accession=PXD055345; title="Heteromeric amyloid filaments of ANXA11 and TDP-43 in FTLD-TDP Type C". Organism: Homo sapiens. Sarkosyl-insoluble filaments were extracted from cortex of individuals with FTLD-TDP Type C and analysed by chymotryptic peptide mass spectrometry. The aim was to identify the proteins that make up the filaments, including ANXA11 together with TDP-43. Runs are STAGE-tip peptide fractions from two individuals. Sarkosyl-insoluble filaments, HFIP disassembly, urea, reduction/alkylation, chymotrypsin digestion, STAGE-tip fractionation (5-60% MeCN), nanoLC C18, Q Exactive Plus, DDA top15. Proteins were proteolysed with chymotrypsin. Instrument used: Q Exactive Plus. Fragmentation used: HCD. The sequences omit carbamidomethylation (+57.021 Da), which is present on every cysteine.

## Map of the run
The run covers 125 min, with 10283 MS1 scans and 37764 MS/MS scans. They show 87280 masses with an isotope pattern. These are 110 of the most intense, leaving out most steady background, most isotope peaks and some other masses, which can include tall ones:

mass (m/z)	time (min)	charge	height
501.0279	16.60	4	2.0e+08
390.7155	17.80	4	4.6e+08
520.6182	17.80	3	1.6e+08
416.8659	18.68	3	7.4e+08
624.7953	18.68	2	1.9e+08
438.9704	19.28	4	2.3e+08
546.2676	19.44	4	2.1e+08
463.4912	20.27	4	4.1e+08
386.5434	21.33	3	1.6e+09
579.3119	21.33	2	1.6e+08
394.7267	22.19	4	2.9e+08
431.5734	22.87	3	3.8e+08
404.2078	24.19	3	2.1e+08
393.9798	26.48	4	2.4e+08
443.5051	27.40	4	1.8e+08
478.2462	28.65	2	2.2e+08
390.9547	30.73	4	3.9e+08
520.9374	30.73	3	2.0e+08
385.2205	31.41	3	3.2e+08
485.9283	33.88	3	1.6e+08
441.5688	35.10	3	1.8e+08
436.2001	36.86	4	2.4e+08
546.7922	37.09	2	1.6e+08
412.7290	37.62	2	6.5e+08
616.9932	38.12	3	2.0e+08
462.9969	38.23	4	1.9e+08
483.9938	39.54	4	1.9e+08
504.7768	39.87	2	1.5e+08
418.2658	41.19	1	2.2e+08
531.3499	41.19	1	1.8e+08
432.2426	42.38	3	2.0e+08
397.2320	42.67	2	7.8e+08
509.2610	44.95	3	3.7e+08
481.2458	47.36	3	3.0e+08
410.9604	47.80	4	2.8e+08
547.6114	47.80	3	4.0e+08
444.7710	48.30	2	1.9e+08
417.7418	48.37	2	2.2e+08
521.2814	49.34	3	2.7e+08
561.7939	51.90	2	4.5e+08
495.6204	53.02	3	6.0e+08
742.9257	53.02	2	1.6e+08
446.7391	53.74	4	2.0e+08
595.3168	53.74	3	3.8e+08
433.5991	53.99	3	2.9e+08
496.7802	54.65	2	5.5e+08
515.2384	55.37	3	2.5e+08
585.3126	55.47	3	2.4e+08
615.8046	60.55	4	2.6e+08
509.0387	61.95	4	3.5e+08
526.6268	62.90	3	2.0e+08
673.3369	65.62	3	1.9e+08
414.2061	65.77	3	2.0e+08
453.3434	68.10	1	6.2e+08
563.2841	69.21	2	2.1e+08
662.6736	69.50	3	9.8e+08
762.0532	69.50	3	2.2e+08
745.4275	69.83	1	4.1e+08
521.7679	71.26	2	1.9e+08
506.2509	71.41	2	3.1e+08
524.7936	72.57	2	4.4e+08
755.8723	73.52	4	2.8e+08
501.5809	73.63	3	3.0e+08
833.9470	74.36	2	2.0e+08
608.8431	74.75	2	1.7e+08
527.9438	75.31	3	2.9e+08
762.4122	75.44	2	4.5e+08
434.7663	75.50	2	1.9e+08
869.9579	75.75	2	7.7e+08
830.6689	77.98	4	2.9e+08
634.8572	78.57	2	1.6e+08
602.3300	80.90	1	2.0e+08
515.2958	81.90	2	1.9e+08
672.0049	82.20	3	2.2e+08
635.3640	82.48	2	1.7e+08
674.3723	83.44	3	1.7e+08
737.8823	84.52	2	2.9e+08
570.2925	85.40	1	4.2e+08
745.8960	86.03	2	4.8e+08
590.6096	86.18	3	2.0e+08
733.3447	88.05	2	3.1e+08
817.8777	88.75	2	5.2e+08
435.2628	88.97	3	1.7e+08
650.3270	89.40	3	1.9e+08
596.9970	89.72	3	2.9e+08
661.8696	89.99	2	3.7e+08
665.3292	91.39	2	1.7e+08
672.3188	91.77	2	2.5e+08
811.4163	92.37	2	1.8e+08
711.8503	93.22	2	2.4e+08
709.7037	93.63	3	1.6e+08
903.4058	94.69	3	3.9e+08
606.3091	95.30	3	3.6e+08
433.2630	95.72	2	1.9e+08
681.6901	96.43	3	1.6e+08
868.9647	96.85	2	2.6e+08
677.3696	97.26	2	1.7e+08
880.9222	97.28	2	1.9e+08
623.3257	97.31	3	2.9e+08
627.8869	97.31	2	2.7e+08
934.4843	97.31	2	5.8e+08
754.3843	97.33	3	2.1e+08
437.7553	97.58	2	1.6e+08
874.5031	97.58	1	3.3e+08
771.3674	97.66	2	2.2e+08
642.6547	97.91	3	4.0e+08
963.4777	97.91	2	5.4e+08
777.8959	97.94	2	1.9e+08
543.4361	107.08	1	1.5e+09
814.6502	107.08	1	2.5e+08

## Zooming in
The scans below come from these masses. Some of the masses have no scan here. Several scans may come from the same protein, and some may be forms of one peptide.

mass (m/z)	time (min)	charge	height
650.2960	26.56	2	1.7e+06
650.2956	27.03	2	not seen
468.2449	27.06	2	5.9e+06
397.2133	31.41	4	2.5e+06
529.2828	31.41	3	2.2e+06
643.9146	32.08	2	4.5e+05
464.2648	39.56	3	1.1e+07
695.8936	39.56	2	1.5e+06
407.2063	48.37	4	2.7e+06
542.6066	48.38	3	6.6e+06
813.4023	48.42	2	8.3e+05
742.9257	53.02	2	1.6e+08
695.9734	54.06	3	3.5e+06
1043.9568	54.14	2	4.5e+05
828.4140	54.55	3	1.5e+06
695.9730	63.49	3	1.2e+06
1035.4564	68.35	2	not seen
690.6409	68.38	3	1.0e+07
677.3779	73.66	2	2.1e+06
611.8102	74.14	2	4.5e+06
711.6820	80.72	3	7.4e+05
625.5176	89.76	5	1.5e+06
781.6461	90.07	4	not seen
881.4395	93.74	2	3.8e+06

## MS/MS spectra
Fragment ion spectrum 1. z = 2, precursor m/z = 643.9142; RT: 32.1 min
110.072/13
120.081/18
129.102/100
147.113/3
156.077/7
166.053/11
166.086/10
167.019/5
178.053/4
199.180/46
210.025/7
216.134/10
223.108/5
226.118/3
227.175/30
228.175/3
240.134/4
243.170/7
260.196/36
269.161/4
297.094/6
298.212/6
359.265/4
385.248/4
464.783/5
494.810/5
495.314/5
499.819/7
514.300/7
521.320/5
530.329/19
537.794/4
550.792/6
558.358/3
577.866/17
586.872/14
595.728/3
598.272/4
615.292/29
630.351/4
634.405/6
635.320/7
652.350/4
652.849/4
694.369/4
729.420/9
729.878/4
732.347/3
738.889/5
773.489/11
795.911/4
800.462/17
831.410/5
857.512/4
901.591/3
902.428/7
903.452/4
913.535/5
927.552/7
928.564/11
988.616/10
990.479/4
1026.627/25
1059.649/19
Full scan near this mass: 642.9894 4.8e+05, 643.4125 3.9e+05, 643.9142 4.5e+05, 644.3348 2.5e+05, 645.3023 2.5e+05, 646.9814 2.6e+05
Leading candidate: LLASKSKGAAVKL as its M+1 isotope, probability 0.99
Source protein: Calcium/calmodulin-dependent protein kinase type II subunit delta (CAMK2D, Q13557)
Fragment ions:
y2 +KL: 260.196
y3 +V: 359.265
y6 +GAA: 558.358
y8 +SK: 773.489
y9 +K: 901.591
y10 +S: 988.616
y10++: 494.810
y11 +A: 1059.649
y11++: 530.329
y12++ +L: 586.872
b2 +LL: 227.175
b3 +A: 298.212
b4 +S: 385.248
b10: 927.552
b11 +V: 1026.627
b12++ +K: 577.866
y2-NH3: 243.170
y11-H2O++: 521.320
a2: 199.180
p-H2O++: 634.405
internal SK: 216.134
y10++ iso1: 495.314
b10 iso1: 928.564

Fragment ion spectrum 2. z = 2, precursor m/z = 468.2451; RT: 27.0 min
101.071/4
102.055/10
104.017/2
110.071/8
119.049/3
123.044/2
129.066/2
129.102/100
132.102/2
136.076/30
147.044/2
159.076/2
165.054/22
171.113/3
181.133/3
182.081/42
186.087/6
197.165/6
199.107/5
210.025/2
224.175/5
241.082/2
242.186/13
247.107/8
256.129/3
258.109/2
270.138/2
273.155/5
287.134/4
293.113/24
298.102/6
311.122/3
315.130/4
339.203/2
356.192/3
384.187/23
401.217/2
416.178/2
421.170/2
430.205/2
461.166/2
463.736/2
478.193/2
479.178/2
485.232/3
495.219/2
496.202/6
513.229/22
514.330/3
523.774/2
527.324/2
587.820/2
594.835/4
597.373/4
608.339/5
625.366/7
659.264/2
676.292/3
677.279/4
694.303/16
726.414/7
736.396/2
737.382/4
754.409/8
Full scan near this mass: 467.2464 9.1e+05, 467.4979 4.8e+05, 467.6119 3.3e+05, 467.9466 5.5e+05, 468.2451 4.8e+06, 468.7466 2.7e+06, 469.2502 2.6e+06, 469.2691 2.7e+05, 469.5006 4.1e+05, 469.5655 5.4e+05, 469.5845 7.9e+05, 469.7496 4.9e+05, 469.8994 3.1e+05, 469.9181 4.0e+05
Leading candidate: KIPTGQEY, probability 0.99
Source protein: Calcium/calmodulin-dependent protein kinase type II subunit delta (CAMK2D, Q13557)
Fragment ions:
y1 +Y: 182.081
y2 +E: 311.122
y4 +GQ: 496.202
y6 +PT: 694.303
b2 +KI: 242.186
b6: 625.366
b7 +E: 754.409
y2-H2O: 293.113
y3-H2O: 421.170
y4-H2O: 478.193
y4-NH3: 479.178
y6-H2O: 676.292
y6-NH3: 677.279
b2-H2O: 224.175
b6-NH3: 608.339
b7-H2O: 736.396
b7-NH3: 737.382
a6: 597.373
a7: 726.414
internal PTG: 256.129
internal TGQ: 287.134
internal GQE: 315.130
internal PTGQ: 384.187
internal TGQE: 416.178
internal PTGQE: 513.229
Imm-Q: 101.071
Imm-E: 102.055
Imm-Y: 136.076

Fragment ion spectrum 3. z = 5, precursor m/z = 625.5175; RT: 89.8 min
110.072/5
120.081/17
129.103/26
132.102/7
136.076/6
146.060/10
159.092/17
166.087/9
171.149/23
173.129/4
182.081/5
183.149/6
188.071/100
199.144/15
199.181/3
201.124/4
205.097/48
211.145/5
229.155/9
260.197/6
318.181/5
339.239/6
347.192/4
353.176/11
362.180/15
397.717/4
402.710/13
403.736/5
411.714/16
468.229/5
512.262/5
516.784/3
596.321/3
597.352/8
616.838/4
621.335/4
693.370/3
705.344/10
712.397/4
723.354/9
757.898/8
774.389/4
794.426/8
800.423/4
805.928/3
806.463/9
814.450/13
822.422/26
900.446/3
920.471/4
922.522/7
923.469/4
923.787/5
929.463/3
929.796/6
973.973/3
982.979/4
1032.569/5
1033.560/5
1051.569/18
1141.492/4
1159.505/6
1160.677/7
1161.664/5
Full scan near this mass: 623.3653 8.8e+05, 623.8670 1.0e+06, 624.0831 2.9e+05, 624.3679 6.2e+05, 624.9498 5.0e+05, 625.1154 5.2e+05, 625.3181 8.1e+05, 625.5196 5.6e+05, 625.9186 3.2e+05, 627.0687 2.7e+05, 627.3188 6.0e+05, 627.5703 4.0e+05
Leading candidate: HRSGSPTVPIKPPCIPN(deam)GKENFSGGTSLW as its M+2 isotope, probability 0.80; alternatively HRSGSPTVPIKPPCIPNGKEN(deam)FSGGTSLW as its M+2 isotope, probability 0.05
Source protein: Calcium/calmodulin-dependent protein kinase type II subunit delta (CAMK2D, Q13557)
Fragment ions (best match):
y1 +W: 205.097
y2 +L: 318.181
b7: 723.354
b7++: 362.180
b8 +V: 822.422
b8++: 411.714
b10++ +PI: 516.784
b14++: 757.898
b7-H2O: 705.344
b7-H2O++: 353.176
b8-H2O++: 402.710
b15-NH3++: 805.928
a8: 794.426
internal PIK: 339.239
internal PPCI: 468.229
Imm-H: 110.072
Imm-F: 120.081
Imm-W: 159.092

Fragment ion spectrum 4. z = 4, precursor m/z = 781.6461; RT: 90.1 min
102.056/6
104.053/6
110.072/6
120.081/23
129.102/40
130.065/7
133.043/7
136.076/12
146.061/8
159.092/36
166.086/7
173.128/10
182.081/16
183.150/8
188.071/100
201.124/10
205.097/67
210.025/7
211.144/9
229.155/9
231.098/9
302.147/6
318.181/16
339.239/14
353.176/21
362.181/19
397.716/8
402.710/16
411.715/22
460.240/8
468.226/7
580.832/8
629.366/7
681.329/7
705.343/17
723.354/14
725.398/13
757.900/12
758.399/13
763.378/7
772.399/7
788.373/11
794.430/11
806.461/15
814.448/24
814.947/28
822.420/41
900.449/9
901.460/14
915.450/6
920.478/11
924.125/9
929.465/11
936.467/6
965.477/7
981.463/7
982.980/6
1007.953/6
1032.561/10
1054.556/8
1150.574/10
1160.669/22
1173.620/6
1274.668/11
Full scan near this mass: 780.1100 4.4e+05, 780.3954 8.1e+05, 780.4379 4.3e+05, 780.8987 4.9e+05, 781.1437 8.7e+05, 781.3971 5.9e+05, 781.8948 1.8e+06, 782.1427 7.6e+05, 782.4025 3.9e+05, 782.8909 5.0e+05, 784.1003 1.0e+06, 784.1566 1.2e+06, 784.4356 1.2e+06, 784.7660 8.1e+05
Leading candidate: HRSGSPTVPIKPPCIPN(deam)GKENFSGGTSLW as its M+2 isotope, probability 0.85
Source protein: Calcium/calmodulin-dependent protein kinase type II subunit delta (CAMK2D, Q13557)
Fragment ions:
y1 +W: 205.097
y2 +L: 318.181
y18++: 981.463
y21++ +PIK: 1150.574
b7: 723.354
b7++: 362.181
b8 +V: 822.420
b8++: 411.715
b9++ +P: 460.240
b10 +I: 1032.561
b11++ +K: 580.832
b14++ +PPC: 757.900
b15++ +I: 814.448
b17++ +PN(deam): 920.478
b7-H2O: 705.343
b7-H2O++: 353.176
b8-H2O++: 402.710
b9-H2O: 901.460
a8: 794.430
internal TV-CO: 173.128
internal PI-CO: 183.150
internal TV: 201.124
internal PI: 211.144
internal PIK: 339.239
internal PPCI: 468.226
Imm-E: 102.056
Imm-H: 110.072
Imm-F: 120.081
Imm-C(cam): 133.043
Imm-W: 159.092
b14++ iso1: 758.399
b15++ iso1: 814.947

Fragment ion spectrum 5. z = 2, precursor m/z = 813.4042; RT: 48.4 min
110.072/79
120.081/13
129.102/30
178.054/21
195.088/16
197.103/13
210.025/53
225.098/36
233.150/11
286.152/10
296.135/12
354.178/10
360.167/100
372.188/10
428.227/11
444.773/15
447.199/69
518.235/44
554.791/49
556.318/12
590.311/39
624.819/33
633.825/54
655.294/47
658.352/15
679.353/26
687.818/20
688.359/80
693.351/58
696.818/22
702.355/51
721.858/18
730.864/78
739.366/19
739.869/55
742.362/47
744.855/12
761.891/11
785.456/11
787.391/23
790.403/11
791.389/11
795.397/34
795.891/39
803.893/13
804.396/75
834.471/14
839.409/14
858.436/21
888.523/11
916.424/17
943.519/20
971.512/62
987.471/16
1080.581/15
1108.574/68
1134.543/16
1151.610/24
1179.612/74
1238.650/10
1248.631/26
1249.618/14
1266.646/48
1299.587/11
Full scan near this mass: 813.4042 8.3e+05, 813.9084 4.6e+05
Leading candidate: GLRTTEEALHASHGF, probability 0.99
Source protein: NADH dehydrogenase [ubiquinone] 1 alpha subcomplex subunit 13 (NDUFA13, Q9P0J0)
Fragment ions:
y3 +HGF: 360.167
y4 +S: 447.199
y5 +A: 518.235
y6 +H: 655.294
y8 +AL: 839.409
y12: 1299.587
b6: 658.352
b7 +E: 787.391
b8 +A: 858.436
b9 +L: 971.512
b10 +H: 1108.574
b10++: 554.791
b11 +A: 1179.612
b11++: 590.311
b12 +S: 1266.646
b12++: 633.825
b13++ +H: 702.355
b14++ +G: 730.864
b12-H2O: 1248.631
b12-NH3: 1249.618
b12-H2O++: 624.819
b13-H2O++: 693.351
b14-H2O++: 721.858
a9: 943.519
a10: 1080.581
a11: 1151.610
a12: 1238.650
p-H2O++: 804.396
internal HG: 195.088
internal SH-CO: 197.103
internal SH: 225.098
internal HAS: 296.135
Imm-H: 110.072
Imm-F: 120.081

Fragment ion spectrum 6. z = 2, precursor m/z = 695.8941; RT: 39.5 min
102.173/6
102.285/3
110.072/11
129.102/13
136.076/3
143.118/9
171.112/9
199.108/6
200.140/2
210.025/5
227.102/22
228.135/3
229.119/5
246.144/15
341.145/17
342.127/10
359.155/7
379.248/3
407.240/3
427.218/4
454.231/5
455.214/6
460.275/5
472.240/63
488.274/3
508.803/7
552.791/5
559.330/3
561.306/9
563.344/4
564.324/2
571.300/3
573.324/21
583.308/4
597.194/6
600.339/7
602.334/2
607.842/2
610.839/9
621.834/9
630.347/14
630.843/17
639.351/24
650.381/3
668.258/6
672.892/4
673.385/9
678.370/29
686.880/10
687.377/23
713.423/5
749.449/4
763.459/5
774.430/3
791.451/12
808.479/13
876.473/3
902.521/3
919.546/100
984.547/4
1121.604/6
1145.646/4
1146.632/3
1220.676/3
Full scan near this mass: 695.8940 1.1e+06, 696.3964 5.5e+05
Leading candidate: GIVHRDLKPENL, probability 0.99
Source protein: Calcium/calmodulin-dependent protein kinase type II subunit delta (CAMK2D, Q13557) (or a close relative)
Fragment ions:
y2 +NL: 246.144
y4 +PE: 472.240
y5 +K: 600.339
y6 +L: 713.423
y8 +RD: 984.547
y9 +H: 1121.604
y9++: 561.306
y10 +V: 1220.676
y10++: 610.839
b2 +GI: 171.112
b4 +VH: 407.240
b5 +R: 563.344
b6 +D: 678.370
b7 +L: 791.451
b8 +K: 919.546
b8++: 460.275
b9++ +P: 508.803
b10 +E: 1145.646
b10++: 573.324
b11++ +N: 630.347
y2-H2O: 228.135
y2-NH3: 229.119
y4-H2O: 454.231
y4-NH3: 455.214
y5-NH3: 583.308
y9-NH3++: 552.791
b7-NH3: 774.430
b8-NH3: 902.521
b10-H2O++: 564.324
b11-NH3++: 621.834
a2: 143.118
a4: 379.248
a7: 763.459
p-NH3++: 687.377
internal PE-CO: 199.108
internal PE: 227.102
internal PEN: 341.145
Imm-H: 110.072
b11++ iso1: 630.843

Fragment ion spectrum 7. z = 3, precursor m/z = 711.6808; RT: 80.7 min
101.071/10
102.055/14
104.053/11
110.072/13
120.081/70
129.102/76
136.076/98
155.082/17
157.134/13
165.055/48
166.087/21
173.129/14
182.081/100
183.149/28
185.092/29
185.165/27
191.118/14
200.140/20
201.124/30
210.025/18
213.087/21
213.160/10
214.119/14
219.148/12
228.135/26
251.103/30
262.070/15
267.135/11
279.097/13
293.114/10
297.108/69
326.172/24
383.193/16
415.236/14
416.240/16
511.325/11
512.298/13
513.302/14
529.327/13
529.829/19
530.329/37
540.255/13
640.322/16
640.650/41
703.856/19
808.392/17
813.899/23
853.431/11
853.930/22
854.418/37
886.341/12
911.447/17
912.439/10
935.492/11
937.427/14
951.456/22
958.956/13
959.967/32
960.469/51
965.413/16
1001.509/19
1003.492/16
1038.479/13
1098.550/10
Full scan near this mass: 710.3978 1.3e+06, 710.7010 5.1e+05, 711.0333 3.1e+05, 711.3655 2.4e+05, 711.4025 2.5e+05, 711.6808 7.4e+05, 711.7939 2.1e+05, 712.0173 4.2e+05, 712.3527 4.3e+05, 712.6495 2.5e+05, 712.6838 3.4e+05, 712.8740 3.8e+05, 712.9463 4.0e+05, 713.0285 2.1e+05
Leading candidate: (ac)-AASKVKQDMPPPGGYGPIDY, probability 0.90
Source protein: NADH dehydrogenase [ubiquinone] 1 alpha subcomplex subunit 13 (NDUFA13, Q9P0J0)
Fragment ions:
y1 +Y: 182.081
y2 +D: 297.108
b2 +(ac)-AA: 185.092
b9: 1001.509
b10 +P: 1098.550
b14++: 703.856
b16++ +YG: 813.899
y2-H2O: 279.097
b4-NH3: 383.193
internal PID: 326.172
Imm-Q: 101.071
Imm-M: 104.053
Imm-Y: 136.076

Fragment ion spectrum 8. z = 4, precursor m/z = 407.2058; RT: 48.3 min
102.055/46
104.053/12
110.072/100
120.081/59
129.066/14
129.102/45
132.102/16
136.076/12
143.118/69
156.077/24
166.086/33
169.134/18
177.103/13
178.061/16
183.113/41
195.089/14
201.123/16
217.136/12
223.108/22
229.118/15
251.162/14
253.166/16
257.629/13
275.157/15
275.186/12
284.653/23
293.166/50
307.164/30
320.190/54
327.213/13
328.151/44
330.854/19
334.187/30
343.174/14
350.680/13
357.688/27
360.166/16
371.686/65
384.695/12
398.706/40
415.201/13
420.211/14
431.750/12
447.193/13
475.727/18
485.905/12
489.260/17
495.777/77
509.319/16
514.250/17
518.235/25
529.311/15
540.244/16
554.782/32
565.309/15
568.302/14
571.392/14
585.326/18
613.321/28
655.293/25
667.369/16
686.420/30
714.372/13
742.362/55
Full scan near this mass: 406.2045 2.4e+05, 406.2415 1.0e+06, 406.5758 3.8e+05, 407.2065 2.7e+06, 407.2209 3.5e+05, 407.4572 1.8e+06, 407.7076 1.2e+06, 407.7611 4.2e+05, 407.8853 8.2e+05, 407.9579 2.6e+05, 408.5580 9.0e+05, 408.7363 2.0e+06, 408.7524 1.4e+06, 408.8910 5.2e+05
The same neutral mass as scan 5, at another charge and at about the same time. The peaks in common include scan 5's y3, y5 and y6.
Leading candidate: GLRTTEEALHASHGF, probability 0.99
Source protein: NADH dehydrogenase [ubiquinone] 1 alpha subcomplex subunit 13 (NDUFA13, Q9P0J0)
Fragment ions:
y1 +F: 166.086
y2 +G: 223.108
y3 +H: 360.166
y5 +AS: 518.235
y6 +H: 655.293
y6++: 328.151
y7++ +L: 384.695
y8++ +A: 420.211
y13+++: 485.905
b3 +GLR: 327.213
b5 +TT: 529.311
y9-H2O++: 475.727
y10-H2O++: 540.244
a2: 143.118
Imm-E: 102.055
Imm-H: 110.072
Imm-F: 120.081

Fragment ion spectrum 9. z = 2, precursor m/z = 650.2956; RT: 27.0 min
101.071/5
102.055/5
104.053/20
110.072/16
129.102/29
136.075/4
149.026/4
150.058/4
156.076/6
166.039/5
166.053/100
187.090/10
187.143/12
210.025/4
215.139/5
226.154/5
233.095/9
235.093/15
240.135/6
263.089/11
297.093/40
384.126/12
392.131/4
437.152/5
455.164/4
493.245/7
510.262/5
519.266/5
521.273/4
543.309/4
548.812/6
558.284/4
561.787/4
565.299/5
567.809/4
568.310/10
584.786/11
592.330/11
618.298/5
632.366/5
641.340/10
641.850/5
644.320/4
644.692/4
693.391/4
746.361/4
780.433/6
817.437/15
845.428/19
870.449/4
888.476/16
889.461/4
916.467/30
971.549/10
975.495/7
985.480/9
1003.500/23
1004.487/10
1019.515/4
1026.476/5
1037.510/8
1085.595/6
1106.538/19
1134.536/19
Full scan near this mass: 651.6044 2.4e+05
Leading candidate: ICQRSTVASMM(ox), probability 0.99
Source protein: Calcium/calmodulin-dependent protein kinase type II subunit delta (CAMK2D, Q13557)
Fragment ions:
y1 +M(ox): 166.053
y2 +M: 297.093
y3 +S: 384.126
y4 +A: 455.164
y9: 1026.476
b4: 558.284
b6 +ST: 746.361
b7 +V: 845.428
b8 +A: 916.467
b9 +S: 1003.500
b10 +M: 1134.536
y1-CH4SO: 102.055
y2-CH4SO: 233.095
y4-H2O: 437.152
b9-H2O: 985.480
b9-H2O++: 493.245
a7: 817.437
a8: 888.476
a10: 1106.538
p-CH4SO++: 618.298
Imm-Q: 101.071
Imm-M: 104.053

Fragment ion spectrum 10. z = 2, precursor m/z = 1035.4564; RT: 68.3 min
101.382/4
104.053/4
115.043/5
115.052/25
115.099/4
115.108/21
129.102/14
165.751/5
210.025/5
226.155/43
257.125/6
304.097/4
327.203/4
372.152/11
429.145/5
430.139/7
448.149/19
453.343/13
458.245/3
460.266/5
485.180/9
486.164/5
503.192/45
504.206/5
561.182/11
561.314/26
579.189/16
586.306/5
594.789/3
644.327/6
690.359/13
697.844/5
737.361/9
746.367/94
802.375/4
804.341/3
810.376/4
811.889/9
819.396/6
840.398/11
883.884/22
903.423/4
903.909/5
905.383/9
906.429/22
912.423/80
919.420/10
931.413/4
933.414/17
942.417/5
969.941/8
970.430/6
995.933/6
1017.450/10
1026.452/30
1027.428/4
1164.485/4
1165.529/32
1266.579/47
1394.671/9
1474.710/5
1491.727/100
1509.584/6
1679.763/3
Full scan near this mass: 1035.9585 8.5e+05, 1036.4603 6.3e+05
Leading candidate: MDGSGMPKTMQSEETRVW, probability 0.99
Source protein: Calcium/calmodulin-dependent protein kinase type II subunit delta (CAMK2D, Q13557)
Fragment ions:
y3 +RVW: 460.266
y4 +T: 561.314
y5 +E: 690.359
y6 +E: 819.396
y7 +S: 906.429
y9 +MQ: 1165.529
y10 +T: 1266.579
y11 +K: 1394.671
y11++: 697.844
y12 +P: 1491.727
y12++: 746.367
y13++ +M: 811.889
y14++ +G: 840.398
y16++ +GS: 912.423
y17++ +D: 969.941
b3 +MDG: 304.097
b5 +SG: 448.149
b6 +M: 579.189
b8 +PK: 804.341
b9 +T: 905.383
b11 +MQ: 1164.485
b14 +SEE: 1509.584
b16++ +TR: 883.884
b17++ +V: 933.414
y6-NH3: 802.375
y8-NH3: 1017.450
y12-NH3: 1474.710
y12-H2O++: 737.361
y16-H2O++: 903.423
y16-NH3++: 903.909
b5-H2O: 430.139
b6-H2O: 561.182
p-H2O++: 1026.452
internal PK: 226.155
internal PKT: 327.203
internal MPKT: 458.245
internal PKTMQ: 586.306
Imm-M: 104.053

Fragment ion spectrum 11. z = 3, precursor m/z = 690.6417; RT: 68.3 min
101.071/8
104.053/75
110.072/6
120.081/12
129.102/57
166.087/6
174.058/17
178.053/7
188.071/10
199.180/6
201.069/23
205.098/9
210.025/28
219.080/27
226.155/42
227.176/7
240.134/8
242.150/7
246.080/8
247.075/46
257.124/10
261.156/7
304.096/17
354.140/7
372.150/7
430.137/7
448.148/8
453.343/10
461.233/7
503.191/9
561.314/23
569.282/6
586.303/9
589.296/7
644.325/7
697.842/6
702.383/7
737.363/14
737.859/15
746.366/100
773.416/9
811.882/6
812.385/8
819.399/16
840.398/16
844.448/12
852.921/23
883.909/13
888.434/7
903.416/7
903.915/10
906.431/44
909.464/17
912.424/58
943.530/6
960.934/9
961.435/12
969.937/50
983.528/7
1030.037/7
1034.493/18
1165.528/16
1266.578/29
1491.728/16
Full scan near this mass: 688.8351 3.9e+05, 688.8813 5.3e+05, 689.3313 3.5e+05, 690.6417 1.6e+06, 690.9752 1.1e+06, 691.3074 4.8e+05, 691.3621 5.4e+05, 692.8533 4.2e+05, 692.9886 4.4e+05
Same neutral mass as scan 10, in a different charge state and at about the same time. Recurring here: scan 10's y10, y11++, y12, y12++, y13++, y14++, y16++ and y17++.
Leading candidate: MDGSGMPKTMQSEETRVW, probability 0.99
Source protein: Calcium/calmodulin-dependent protein kinase type II subunit delta (CAMK2D, Q13557)
Fragment ions:
y1 +W: 205.098
y4 +TRV: 561.314
y6 +EE: 819.399
y7 +S: 906.431
y8 +Q: 1034.493
y9 +M: 1165.528
y10 +T: 1266.578
y11++ +K: 697.842
y12 +P: 1491.728
y12++: 746.366
y13++ +M: 811.882
y14++ +G: 840.398
y15++ +S: 883.909
y16++ +G: 912.424
y17++ +D: 969.937
b2 +MD: 247.075
b3 +G: 304.096
b5 +SG: 448.148
y12-H2O++: 737.363
y12-NH3++: 737.859
y16-H2O++: 903.416
y16-NH3++: 903.915
y17-H2O++: 960.934
b5-H2O: 430.137
a2: 219.080
internal PK: 226.155
internal PKTMQ: 586.303
Imm-Q: 101.071
Imm-M: 104.053
y13++ iso1: 812.385
y17-H2O++ iso1: 961.435

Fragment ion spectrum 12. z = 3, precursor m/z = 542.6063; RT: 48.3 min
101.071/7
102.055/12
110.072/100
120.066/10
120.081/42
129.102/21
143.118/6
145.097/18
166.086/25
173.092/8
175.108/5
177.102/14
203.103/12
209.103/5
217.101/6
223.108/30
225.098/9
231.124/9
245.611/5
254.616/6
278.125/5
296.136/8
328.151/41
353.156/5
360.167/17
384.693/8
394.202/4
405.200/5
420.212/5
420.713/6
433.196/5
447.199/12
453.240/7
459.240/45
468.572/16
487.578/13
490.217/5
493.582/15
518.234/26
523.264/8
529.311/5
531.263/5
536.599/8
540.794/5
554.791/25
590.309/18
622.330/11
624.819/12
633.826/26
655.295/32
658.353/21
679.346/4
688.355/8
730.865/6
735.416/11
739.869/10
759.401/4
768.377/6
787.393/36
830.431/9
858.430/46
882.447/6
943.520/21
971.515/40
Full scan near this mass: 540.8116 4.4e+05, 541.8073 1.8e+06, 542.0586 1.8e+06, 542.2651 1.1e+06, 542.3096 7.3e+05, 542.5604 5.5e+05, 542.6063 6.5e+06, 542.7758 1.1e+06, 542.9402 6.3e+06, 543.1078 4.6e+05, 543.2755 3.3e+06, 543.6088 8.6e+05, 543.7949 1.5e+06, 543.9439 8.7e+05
The same neutral mass as scan 8, at another charge and at about the same time. The peaks in common include scan 8's y1, y2, y3, y5, y6, y6++, y7++ and y8++.
Leading candidate: GLRTTEEALHASHGF, probability 0.99
Source protein: NADH dehydrogenase [ubiquinone] 1 alpha subcomplex subunit 13 (NDUFA13, Q9P0J0)
Fragment ions:
y1 +F: 166.086
y2 +G: 223.108
y3 +H: 360.167
y4 +S: 447.199
y5 +A: 518.234
y6 +H: 655.295
y6++: 328.151
y7 +L: 768.377
y7++: 384.693
y8++ +A: 420.212
b5: 529.311
b6 +E: 658.353
b7 +E: 787.393
b7++: 394.202
b8 +A: 858.430
b9 +L: 971.515
b10++ +H: 554.791
b11++ +A: 590.309
b12++ +S: 633.826
b14++ +HG: 730.865
b8-H2O++: 420.713
b12-H2O++: 624.819
a2: 143.118
a7: 759.401
a8: 830.431
a9: 943.520
p-H2O+++: 536.599
internal HA: 209.103
internal SH: 225.098
internal HAS-H2O: 278.125
internal HAS: 296.136
internal ASHG: 353.156
internal HASH: 433.196
Imm-E: 102.055
Imm-H: 110.072
Imm-F: 120.081
Further peaks fit a co-eluting peptide: TTM(ox)LVSRNF (2+, m/z 542.78): b2 203.103, y4 523.264, y5 622.330, y6 735.416, y7 882.447

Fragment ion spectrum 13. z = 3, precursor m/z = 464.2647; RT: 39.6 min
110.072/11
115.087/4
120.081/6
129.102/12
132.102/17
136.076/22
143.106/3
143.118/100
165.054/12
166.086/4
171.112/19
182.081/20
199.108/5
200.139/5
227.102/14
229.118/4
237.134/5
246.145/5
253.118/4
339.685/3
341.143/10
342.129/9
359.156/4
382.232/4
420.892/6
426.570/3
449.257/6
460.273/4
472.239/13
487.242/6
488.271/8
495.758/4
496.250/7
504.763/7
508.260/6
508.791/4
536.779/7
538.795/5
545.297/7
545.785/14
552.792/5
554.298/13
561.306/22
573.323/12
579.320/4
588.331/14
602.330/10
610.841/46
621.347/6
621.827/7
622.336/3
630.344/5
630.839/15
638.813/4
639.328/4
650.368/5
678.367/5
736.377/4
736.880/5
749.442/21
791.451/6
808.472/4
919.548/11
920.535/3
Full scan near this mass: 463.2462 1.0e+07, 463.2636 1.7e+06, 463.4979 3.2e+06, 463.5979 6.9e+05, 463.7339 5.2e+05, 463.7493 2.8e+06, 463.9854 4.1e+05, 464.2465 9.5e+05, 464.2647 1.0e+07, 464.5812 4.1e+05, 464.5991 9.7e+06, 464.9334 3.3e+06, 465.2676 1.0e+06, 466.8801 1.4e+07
Same neutral mass as scan 6, in a different charge state and at about the same time. Shared peaks include scan 6's b8, b8++, b10++, b11++, y2, y4, y9++ and y10++.
Leading candidate: GIVHRDLKPENL, probability 0.99
Source protein: Calcium/calmodulin-dependent protein kinase type II subunit delta (CAMK2D, Q13557) (or a close relative)
Fragment ions:
y1 +L: 132.102
y2 +N: 246.145
y4 +PE: 472.239
y9++: 561.306
y10++ +V: 610.841
b2 +GI: 171.112
b6: 678.367
b6++: 339.685
b7 +L: 791.451
b8 +K: 919.548
b8++: 460.273
b10++ +PE: 573.323
b11++ +N: 630.344
y2-NH3: 229.118
y9-NH3++: 552.792
y10-NH3++: 602.330
b11-H2O++: 621.347
b11-NH3++: 621.827
a2: 143.118
a6: 650.368
internal PE-CO: 199.108
internal PE: 227.102
internal VH: 237.134
internal PEN: 341.143
internal VHRD: 508.260
Imm-H: 110.072

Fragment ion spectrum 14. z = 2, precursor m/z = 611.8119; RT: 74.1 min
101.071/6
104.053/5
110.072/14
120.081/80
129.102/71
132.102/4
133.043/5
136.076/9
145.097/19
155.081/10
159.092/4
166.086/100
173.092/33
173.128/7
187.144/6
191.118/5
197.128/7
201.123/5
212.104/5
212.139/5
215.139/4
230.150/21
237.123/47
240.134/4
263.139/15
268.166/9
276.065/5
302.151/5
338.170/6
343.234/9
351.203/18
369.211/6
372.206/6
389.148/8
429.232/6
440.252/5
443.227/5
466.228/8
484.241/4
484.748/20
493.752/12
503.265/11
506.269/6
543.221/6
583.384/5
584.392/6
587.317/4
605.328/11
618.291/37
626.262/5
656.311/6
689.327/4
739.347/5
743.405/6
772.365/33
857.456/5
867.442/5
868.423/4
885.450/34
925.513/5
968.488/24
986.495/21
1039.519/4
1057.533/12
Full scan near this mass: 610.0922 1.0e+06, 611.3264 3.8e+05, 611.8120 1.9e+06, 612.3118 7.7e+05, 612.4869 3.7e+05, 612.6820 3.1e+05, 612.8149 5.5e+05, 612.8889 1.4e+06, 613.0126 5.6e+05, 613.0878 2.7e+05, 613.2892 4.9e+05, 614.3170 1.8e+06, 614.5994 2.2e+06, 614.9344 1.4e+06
Leading candidate: TKICDPGLTAF, probability 0.99
Source protein: Calcium/calmodulin-dependent protein kinase type II subunit delta (CAMK2D, Q13557)
Fragment ions:
y1 +F: 166.086
y2 +A: 237.123
y3 +T: 338.170
y6 +PGL: 605.328
b2 +TK: 230.150
b3 +I: 343.234
b4 +C: 503.265
b5 +D: 618.291
b7 +PG: 772.365
b8 +L: 885.450
b8++: 443.227
b9 +T: 986.495
b9++: 493.752
b10 +A: 1057.533
y6-H2O: 587.317
b2-H2O: 212.139
b8-H2O: 867.442
b8-NH3: 868.423
b9-H2O: 968.488
b9-H2O++: 484.748
b10-H2O: 1039.519
a8: 857.456
internal TA-CO: 145.097
internal PG: 155.081
internal TA: 173.092
internal LT-CO: 187.144
internal LT-H2O: 197.128
internal LT: 215.139
internal PGL: 268.166
internal CD: 276.065
internal PGLT: 369.211
internal ICD: 389.148
internal PGLTA: 440.252
Imm-F: 120.081
Imm-C(cam): 133.043

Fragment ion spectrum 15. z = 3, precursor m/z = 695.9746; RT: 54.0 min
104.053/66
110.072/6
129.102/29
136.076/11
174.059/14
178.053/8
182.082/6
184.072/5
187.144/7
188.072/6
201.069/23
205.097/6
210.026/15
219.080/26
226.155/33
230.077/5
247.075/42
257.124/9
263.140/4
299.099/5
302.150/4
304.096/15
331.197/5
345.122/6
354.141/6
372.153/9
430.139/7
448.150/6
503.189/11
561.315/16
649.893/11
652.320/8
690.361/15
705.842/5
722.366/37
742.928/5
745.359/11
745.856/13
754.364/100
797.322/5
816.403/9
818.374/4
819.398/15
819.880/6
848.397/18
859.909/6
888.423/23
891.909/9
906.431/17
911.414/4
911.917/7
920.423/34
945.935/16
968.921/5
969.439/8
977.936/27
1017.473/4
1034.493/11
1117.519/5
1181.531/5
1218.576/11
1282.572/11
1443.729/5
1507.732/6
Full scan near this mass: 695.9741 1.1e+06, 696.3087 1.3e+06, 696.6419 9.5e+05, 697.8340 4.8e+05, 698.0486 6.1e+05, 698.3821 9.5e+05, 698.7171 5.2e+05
Compared with scan 11, the neutral mass is about 16.00 Da heavier. Recurring here: that scan's b2, b3, b5, y1, y4, y6, y7 and y8. Shifted by that mass, divided by the ion's charge: scan 11's y9 to 1181.531, y10 to 1282.572, y11++ to 705.842, y12 to 1507.732, y12++ to 754.364.
Leading candidate: MDGSGMPKTM(ox)QSEETRVW, probability 0.99
Source protein: Calcium/calmodulin-dependent protein kinase type II subunit delta (CAMK2D, Q13557)
Fragment ions:
y1 +W: 205.097
y4 +TRV: 561.315
y5 +E: 690.361
y6 +E: 819.398
y7 +S: 906.431
y8 +Q: 1034.493
y9 +M(ox): 1181.531
y10 +T: 1282.572
y11++ +K: 705.842
y12 +P: 1507.732
y12++: 754.364
y13++ +M: 819.880
y14++ +G: 848.397
y15++ +S: 891.909
y16++ +G: 920.423
y17++ +D: 977.936
b2 +MD: 247.075
b3 +G: 304.096
b5 +SG: 448.150
y7-H2O: 888.423
y8-NH3: 1017.473
y10-CH4SO: 1218.576
y12-CH4SO: 1443.729
y12-CH4SO++: 722.366
y12-H2O++: 745.359
y12-NH3++: 745.856
y15-CH4SO++: 859.909
y16-H2O++: 911.414
y16-NH3++: 911.917
y17-CH4SO++: 945.935
b5-H2O: 430.139
a2: 219.080
internal PK: 226.155
Imm-M: 104.053

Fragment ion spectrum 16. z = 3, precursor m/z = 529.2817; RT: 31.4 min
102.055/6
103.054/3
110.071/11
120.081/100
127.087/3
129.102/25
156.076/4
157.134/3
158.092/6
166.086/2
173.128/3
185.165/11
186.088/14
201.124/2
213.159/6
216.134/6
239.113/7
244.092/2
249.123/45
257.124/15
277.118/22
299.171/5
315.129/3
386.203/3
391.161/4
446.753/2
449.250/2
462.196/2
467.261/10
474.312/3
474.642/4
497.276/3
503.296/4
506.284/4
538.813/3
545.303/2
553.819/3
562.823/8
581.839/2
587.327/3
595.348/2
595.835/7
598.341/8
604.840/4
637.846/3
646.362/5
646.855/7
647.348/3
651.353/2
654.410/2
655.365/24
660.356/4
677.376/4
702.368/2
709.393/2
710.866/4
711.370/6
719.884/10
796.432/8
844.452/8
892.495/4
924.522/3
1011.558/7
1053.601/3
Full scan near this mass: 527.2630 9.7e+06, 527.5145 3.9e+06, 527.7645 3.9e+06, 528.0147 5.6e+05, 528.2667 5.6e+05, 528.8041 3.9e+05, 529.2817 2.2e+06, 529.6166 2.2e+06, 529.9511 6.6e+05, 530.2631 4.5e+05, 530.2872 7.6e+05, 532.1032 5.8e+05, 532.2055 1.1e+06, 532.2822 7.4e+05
Leading candidate: FENALSKSNKPIHT, probability 0.99
Source protein: Calcium/calmodulin-dependent protein kinase type II subunit delta (CAMK2D, Q13557)
Fragment ions:
y2 +HT: 257.124
y4 +PI: 467.261
y5 +K: 595.348
y6 +N: 709.393
y7 +S: 796.432
y8 +K: 924.522
y9 +S: 1011.558
y9++: 506.284
y10++ +L: 562.823
y11++ +A: 598.341
y12++ +N: 655.365
y13++ +E: 719.884
b2 +FE: 277.118
b3 +N: 391.161
b4 +A: 462.196
y1-H2O: 102.055
y2-H2O: 239.113
y4-H2O: 449.250
y9-H2O++: 497.276
y10-H2O++: 553.819
y12-H2O++: 646.362
y12-NH3++: 646.855
y13-NH3++: 711.370
a2: 249.123
internal NA-CO: 158.092
internal LS-CO: 173.128
internal NA: 186.088
internal LS: 201.124
internal SK: 216.134
internal EN: 244.092
internal NAL: 299.171
internal ENA: 315.129
internal NALS: 386.203
Imm-H: 110.071
Imm-F: 120.081

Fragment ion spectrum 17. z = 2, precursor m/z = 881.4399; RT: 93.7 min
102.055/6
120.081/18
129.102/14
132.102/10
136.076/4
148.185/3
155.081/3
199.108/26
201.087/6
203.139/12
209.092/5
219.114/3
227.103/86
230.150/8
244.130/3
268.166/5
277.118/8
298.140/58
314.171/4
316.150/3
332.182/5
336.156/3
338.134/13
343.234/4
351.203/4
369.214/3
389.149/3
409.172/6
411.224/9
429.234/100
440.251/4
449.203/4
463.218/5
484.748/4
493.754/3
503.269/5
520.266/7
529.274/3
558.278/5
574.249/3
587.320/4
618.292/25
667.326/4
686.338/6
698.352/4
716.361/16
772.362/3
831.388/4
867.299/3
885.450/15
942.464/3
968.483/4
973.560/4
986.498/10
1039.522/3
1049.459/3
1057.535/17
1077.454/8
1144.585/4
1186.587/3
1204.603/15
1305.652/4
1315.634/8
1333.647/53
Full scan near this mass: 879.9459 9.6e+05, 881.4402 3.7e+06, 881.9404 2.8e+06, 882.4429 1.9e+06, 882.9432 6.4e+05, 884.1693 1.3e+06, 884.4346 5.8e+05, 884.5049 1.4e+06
Relative to scan 14, the neutral mass is about 539.26 Da heavier. The peaks in common include that scan's b3, b4, b5, b7, b8, b9, b9++ and b10. Shifted by that mass: that scan's y6 to 1144.585 (y11 here).
Leading candidate: TKICDPGLTAFEPEAL, probability 0.99
Source protein: Calcium/calmodulin-dependent protein kinase type II subunit delta (CAMK2D, Q13557)
Fragment ions:
y1 +L: 132.102
y2 +A: 203.139
y3 +E: 332.182
y4 +P: 429.234
y5 +E: 558.278
y11: 1144.585
b2 +TK: 230.150
b3 +I: 343.234
b4 +C: 503.269
b5 +D: 618.292
b7 +PG: 772.362
b8 +L: 885.450
b9 +T: 986.498
b9++: 493.754
b10 +A: 1057.535
b10++: 529.274
b11 +F: 1204.603
b12 +E: 1333.647
b12++: 667.326
y3-H2O: 314.171
y4-H2O: 411.224
b9-H2O: 968.483
b9-H2O++: 484.748
b10-H2O: 1039.522
b10-H2O++: 520.266
b11-H2O: 1186.587
b12-H2O: 1315.634
a12: 1305.652
internal PG: 155.081
internal EP-CO: 199.108
internal EA: 201.087
internal EP-H2O: 209.092
internal AF: 219.114
internal EP: 227.103
internal PGL: 268.166
internal FE: 277.118
internal PEA: 298.140
internal PGLT: 369.214
internal ICD: 389.149
internal PGLTA: 440.251
internal TAFE: 449.203
internal PGLTAF: 587.320
Imm-E: 102.055
Imm-F: 120.081

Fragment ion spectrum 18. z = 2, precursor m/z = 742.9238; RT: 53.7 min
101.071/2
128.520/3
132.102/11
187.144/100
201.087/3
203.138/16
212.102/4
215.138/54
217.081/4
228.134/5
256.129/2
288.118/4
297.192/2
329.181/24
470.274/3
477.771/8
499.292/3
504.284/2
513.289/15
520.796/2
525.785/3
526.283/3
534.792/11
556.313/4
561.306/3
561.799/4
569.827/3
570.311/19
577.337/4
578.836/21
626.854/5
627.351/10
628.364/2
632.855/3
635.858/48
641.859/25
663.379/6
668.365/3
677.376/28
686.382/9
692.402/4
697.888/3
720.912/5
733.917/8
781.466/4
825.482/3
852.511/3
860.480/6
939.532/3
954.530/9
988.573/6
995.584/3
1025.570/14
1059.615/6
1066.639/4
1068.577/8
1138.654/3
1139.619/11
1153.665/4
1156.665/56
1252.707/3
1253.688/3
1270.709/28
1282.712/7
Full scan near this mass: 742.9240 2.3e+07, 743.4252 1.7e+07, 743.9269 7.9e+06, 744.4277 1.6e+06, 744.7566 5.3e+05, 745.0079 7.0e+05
Leading candidate: TINPAKRITASEAL, probability 0.99
Source protein: Calcium/calmodulin-dependent protein kinase type II subunit delta (CAMK2D, Q13557)
Fragment ions:
y1 +L: 132.102
y2 +A: 203.138
y8: 860.480
y9 +K: 988.573
y10 +A: 1059.615
y11 +P: 1156.665
y11++: 578.836
y12 +N: 1270.709
y12++: 635.858
y13++ +I: 692.402
b2 +TI: 215.138
b3 +N: 329.181
b7: 781.466
b10 +ITA: 1066.639
b11 +S: 1153.665
b11++: 577.337
b12 +E: 1282.712
b12++: 641.859
b13++ +A: 677.376
y11-H2O: 1138.654
y11-H2O++: 569.827
y12-H2O: 1252.707
y12-NH3: 1253.688
y12-H2O++: 626.854
b12-H2O++: 632.855
b13-H2O++: 668.365
a2: 187.144
p-H2O++: 733.917
internal EA: 201.087
internal NP: 212.102
internal SE: 217.081
internal IN: 228.134
internal ASE: 288.118
internal PAK: 297.192

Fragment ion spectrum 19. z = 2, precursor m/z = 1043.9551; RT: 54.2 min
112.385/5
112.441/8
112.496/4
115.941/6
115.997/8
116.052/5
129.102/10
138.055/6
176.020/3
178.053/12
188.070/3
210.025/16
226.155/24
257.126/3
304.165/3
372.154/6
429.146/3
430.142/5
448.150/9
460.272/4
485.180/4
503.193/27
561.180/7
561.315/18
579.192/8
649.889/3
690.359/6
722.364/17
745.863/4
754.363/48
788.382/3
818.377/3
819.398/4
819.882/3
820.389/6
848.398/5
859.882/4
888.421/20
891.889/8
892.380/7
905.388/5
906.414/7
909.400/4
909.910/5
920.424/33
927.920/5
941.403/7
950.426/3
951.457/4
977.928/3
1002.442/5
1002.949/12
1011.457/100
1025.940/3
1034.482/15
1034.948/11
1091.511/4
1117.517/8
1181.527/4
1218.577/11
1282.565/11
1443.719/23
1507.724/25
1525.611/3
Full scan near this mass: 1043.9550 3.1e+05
Leading candidate: MDGSGMPKTM(ox)QSEETRVW as its M+1 isotope, probability 0.99
Source protein: Calcium/calmodulin-dependent protein kinase type II subunit delta (CAMK2D, Q13557)
Fragment ions:
y2 +VW: 304.165
y3 +R: 460.272
y4 +T: 561.315
y5 +E: 690.359
y6 +E: 819.398
y8 +QS: 1034.482
y9 +M(ox): 1181.527
y10 +T: 1282.565
y12 +PK: 1507.724
y12++: 754.363
y13++ +M: 819.882
y14++ +G: 848.398
y16++ +GS: 920.424
y17++ +D: 977.928
b5: 448.150
b6 +M: 579.192
b9 +PKT: 905.388
b14: 1525.611
b16++ +TR: 891.889
b17++ +V: 941.403
y7-H2O: 888.421
y10-CH4SO: 1218.577
y12-CH4SO: 1443.719
y12-CH4SO++: 722.364
y12-NH3++: 745.863
b5-H2O: 430.142
b6-H2O: 561.180
p-CH4SO++: 1011.457
p-NH3++: 1034.948
internal PK: 226.155
y13++ iso1: 820.389

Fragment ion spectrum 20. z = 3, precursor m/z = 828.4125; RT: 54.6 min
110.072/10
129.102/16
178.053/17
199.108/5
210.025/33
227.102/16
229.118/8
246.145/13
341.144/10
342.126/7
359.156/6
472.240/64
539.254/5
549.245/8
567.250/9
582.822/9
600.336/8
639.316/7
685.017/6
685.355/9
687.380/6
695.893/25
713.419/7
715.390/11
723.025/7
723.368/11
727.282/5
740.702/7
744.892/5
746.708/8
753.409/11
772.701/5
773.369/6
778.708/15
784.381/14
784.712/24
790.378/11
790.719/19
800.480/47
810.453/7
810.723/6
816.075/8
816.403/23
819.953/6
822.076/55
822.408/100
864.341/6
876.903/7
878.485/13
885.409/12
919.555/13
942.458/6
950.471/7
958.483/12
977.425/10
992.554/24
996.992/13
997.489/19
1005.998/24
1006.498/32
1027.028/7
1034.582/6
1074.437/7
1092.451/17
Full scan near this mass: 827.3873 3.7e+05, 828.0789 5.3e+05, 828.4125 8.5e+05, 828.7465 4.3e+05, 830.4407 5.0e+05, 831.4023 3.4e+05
Leading candidate: ESVNHCHLN(deam)GIVHRDLKPENL as its M+1 isotope, probability 0.90
Source protein: Calcium/calmodulin-dependent protein kinase type II subunit delta (CAMK2D, Q13557)
Fragment ions:
y2 +NL: 246.145
y4 +PE: 472.240
y5 +K: 600.336
y6 +L: 713.419
y12++: 695.893
y13++ +N(deam): 753.409
y15++ +HL: 878.485
y17++ +HC: 1027.028
b5: 567.250
b6 +C: 727.282
b7 +H: 864.341
b8 +L: 977.425
b9 +N(deam): 1092.451
b15++: 885.409
b17++ +LK: 1005.998
y2-NH3: 229.118
y12-NH3++: 687.380
y13-NH3++: 744.892
b5-H2O: 549.245
b9-H2O: 1074.437
b15-NH3++: 876.903
b17-H2O++: 996.992
b17-NH3++: 997.489
a5: 539.254
p-H2O+++: 822.076
p-NH3+++: 822.408
internal PE-CO: 199.108
internal PE: 227.102
internal PEN: 341.144
Imm-H: 110.072
b17++ iso1: 1006.498

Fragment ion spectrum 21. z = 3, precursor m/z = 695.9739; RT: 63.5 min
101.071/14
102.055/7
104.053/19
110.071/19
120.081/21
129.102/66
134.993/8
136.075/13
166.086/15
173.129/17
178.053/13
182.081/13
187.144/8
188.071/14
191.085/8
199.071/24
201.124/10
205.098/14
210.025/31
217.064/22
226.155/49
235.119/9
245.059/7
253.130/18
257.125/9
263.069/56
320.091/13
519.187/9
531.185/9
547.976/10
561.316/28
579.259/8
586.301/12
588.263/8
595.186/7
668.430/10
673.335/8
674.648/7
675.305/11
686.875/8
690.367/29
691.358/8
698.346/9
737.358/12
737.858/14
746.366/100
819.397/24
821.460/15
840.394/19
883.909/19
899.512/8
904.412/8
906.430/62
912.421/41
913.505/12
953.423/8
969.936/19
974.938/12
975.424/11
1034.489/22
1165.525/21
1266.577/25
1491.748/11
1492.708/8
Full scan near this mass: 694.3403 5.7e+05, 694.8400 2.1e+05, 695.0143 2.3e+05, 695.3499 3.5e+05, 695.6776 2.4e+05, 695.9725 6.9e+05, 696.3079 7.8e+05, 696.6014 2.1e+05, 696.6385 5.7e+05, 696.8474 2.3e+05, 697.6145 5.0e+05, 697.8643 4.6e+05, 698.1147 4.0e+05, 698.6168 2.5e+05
The same precursor as scan 15, but 10 min later. A modification may sit on another residue here, which would move the fragments between the two sites. Shared peaks include scan 15's y1, y4, y6, y7 and y8.
Leading candidate: M(ox)DGSGMPKTMQSEETRVW, probability 0.99
Source protein: Calcium/calmodulin-dependent protein kinase type II subunit delta (CAMK2D, Q13557)
Fragment ions:
y1 +W: 205.098
y4 +TRV: 561.316
y6 +EE: 819.397
y7 +S: 906.430
y8 +Q: 1034.489
y9 +M: 1165.525
y10 +T: 1266.577
y12++ +PK: 746.366
y14++ +GM: 840.394
y15++ +S: 883.909
y16++ +G: 912.421
y17++ +D: 969.936
b2 +M(ox)D: 263.069
b3 +G: 320.091
b6 +SGM: 595.186
y5-NH3: 673.335
y12-H2O++: 737.358
y12-NH3++: 737.858
b2-CH4SO: 199.071
b2-H2O: 245.059
b6-CH4SO: 531.185
internal PK: 226.155
internal PKTMQ: 586.301
Imm-Q: 101.071
Imm-E: 102.055
Imm-M: 104.053

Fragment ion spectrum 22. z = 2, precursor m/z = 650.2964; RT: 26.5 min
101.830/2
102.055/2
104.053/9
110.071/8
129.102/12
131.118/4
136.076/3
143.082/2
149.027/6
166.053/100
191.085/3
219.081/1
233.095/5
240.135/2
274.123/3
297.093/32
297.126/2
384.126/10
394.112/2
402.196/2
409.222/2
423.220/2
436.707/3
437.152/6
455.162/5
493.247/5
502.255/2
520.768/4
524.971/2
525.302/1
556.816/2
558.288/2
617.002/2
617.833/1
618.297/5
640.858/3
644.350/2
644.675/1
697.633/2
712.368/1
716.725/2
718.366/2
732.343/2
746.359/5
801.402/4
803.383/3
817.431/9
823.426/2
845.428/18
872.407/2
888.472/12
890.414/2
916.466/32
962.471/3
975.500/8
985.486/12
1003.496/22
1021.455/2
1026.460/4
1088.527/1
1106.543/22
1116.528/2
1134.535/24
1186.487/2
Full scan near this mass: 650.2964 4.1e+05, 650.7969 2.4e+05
Same precursor as scan 9. Shared peaks include that scan's b8, b9, b10, y1, y2, y3, y4 and y9.
Leading candidate: ICQRSTVASMM(ox), probability 0.99
Source protein: Calcium/calmodulin-dependent protein kinase type II subunit delta (CAMK2D, Q13557)
Fragment ions:
y1 +M(ox): 166.053
y2 +M: 297.093
y3 +S: 384.126
y4 +A: 455.162
y9: 1026.460
y10 +C: 1186.487
b2 +IC: 274.123
b4 +QR: 558.288
b6 +ST: 746.359
b7 +V: 845.428
b7++: 423.220
b8 +A: 916.466
b9 +S: 1003.496
b9++: 502.255
b10 +M: 1134.535
y1-CH4SO: 102.055
y2-CH4SO: 233.095
y4-H2O: 437.152
y9-CH4SO: 962.471
b9-H2O: 985.486
b9-H2O++: 493.247
b10-H2O: 1116.528
a6: 718.366
a7: 817.431
a8: 888.472
a9: 975.500
a10: 1106.543
p-CH4SO++: 618.297
internal SM-CO: 191.085
internal SM: 219.081
Imm-M: 104.053

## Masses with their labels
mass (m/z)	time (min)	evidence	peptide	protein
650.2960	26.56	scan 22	ICQRSTVASMM(ox)	CAMK2D
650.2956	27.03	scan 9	ICQRSTVASMM(ox)	CAMK2D
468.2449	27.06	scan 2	KIPTGQEY	CAMK2D
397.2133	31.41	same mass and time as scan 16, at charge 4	FENALSKSNKPIHT	CAMK2D
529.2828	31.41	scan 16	FENALSKSNKPIHT	CAMK2D
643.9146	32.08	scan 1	LLASKSKGAAVKL as its M+1 isotope	CAMK2D
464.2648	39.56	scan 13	GIVHRDLKPENL	CAMK2D (or a close relative)
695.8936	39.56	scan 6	GIVHRDLKPENL	CAMK2D (or a close relative)
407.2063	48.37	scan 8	GLRTTEEALHASHGF	NDUFA13
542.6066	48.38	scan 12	GLRTTEEALHASHGF	NDUFA13
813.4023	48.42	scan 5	GLRTTEEALHASHGF	NDUFA13
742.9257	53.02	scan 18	TINPAKRITASEAL	CAMK2D
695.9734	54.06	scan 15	MDGSGMPKTM(ox)QSEETRVW	CAMK2D
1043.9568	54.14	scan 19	MDGSGMPKTM(ox)QSEETRVW as its M+1 isotope	CAMK2D
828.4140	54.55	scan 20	ESVNHCHLN(deam)GIVHRDLKPENL as its M+1 isotope	CAMK2D
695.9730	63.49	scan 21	M(ox)DGSGMPKTMQSEETRVW	CAMK2D
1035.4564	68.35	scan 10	MDGSGMPKTMQSEETRVW	CAMK2D
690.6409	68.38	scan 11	MDGSGMPKTMQSEETRVW	CAMK2D
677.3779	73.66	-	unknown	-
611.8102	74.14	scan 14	TKICDPGLTAF	CAMK2D
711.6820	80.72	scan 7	(ac)-AASKVKQDMPPPGGYGPIDY	NDUFA13
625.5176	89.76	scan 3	HRSGSPTVPIKPPCIPN(deam)GKENFSGGTSLW as its M+2 isotope (uncertain)	CAMK2D
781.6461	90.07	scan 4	HRSGSPTVPIKPPCIPN(deam)GKENFSGGTSLW as its M+2 isotope	CAMK2D
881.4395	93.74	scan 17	TKICDPGLTAFEPEAL	CAMK2D

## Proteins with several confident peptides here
- Scans 1, 2, 3, 4, 6, 9, 10, 11, 13, 14, 15, 16, 17, 18, 19, 20, 21 and 22: 11 peptides of Calcium/calmodulin-dependent protein kinase type II subunit delta (CAMK2D, Q13557). These scans cover residues 33-40, 122-155, 254-267, 272-282, 370-385, 399-412, 438-455 and 468-496 of its 499 residues. 1 of the peptides could also come from a close relative.
- Scans 5, 7, 8 and 12: 2 peptides of NADH dehydrogenase [ubiquinone] 1 alpha subcomplex subunit 13 (NDUFA13, Q9P0J0). These scans cover residues 2-21 and 126-140 of its 144 residues.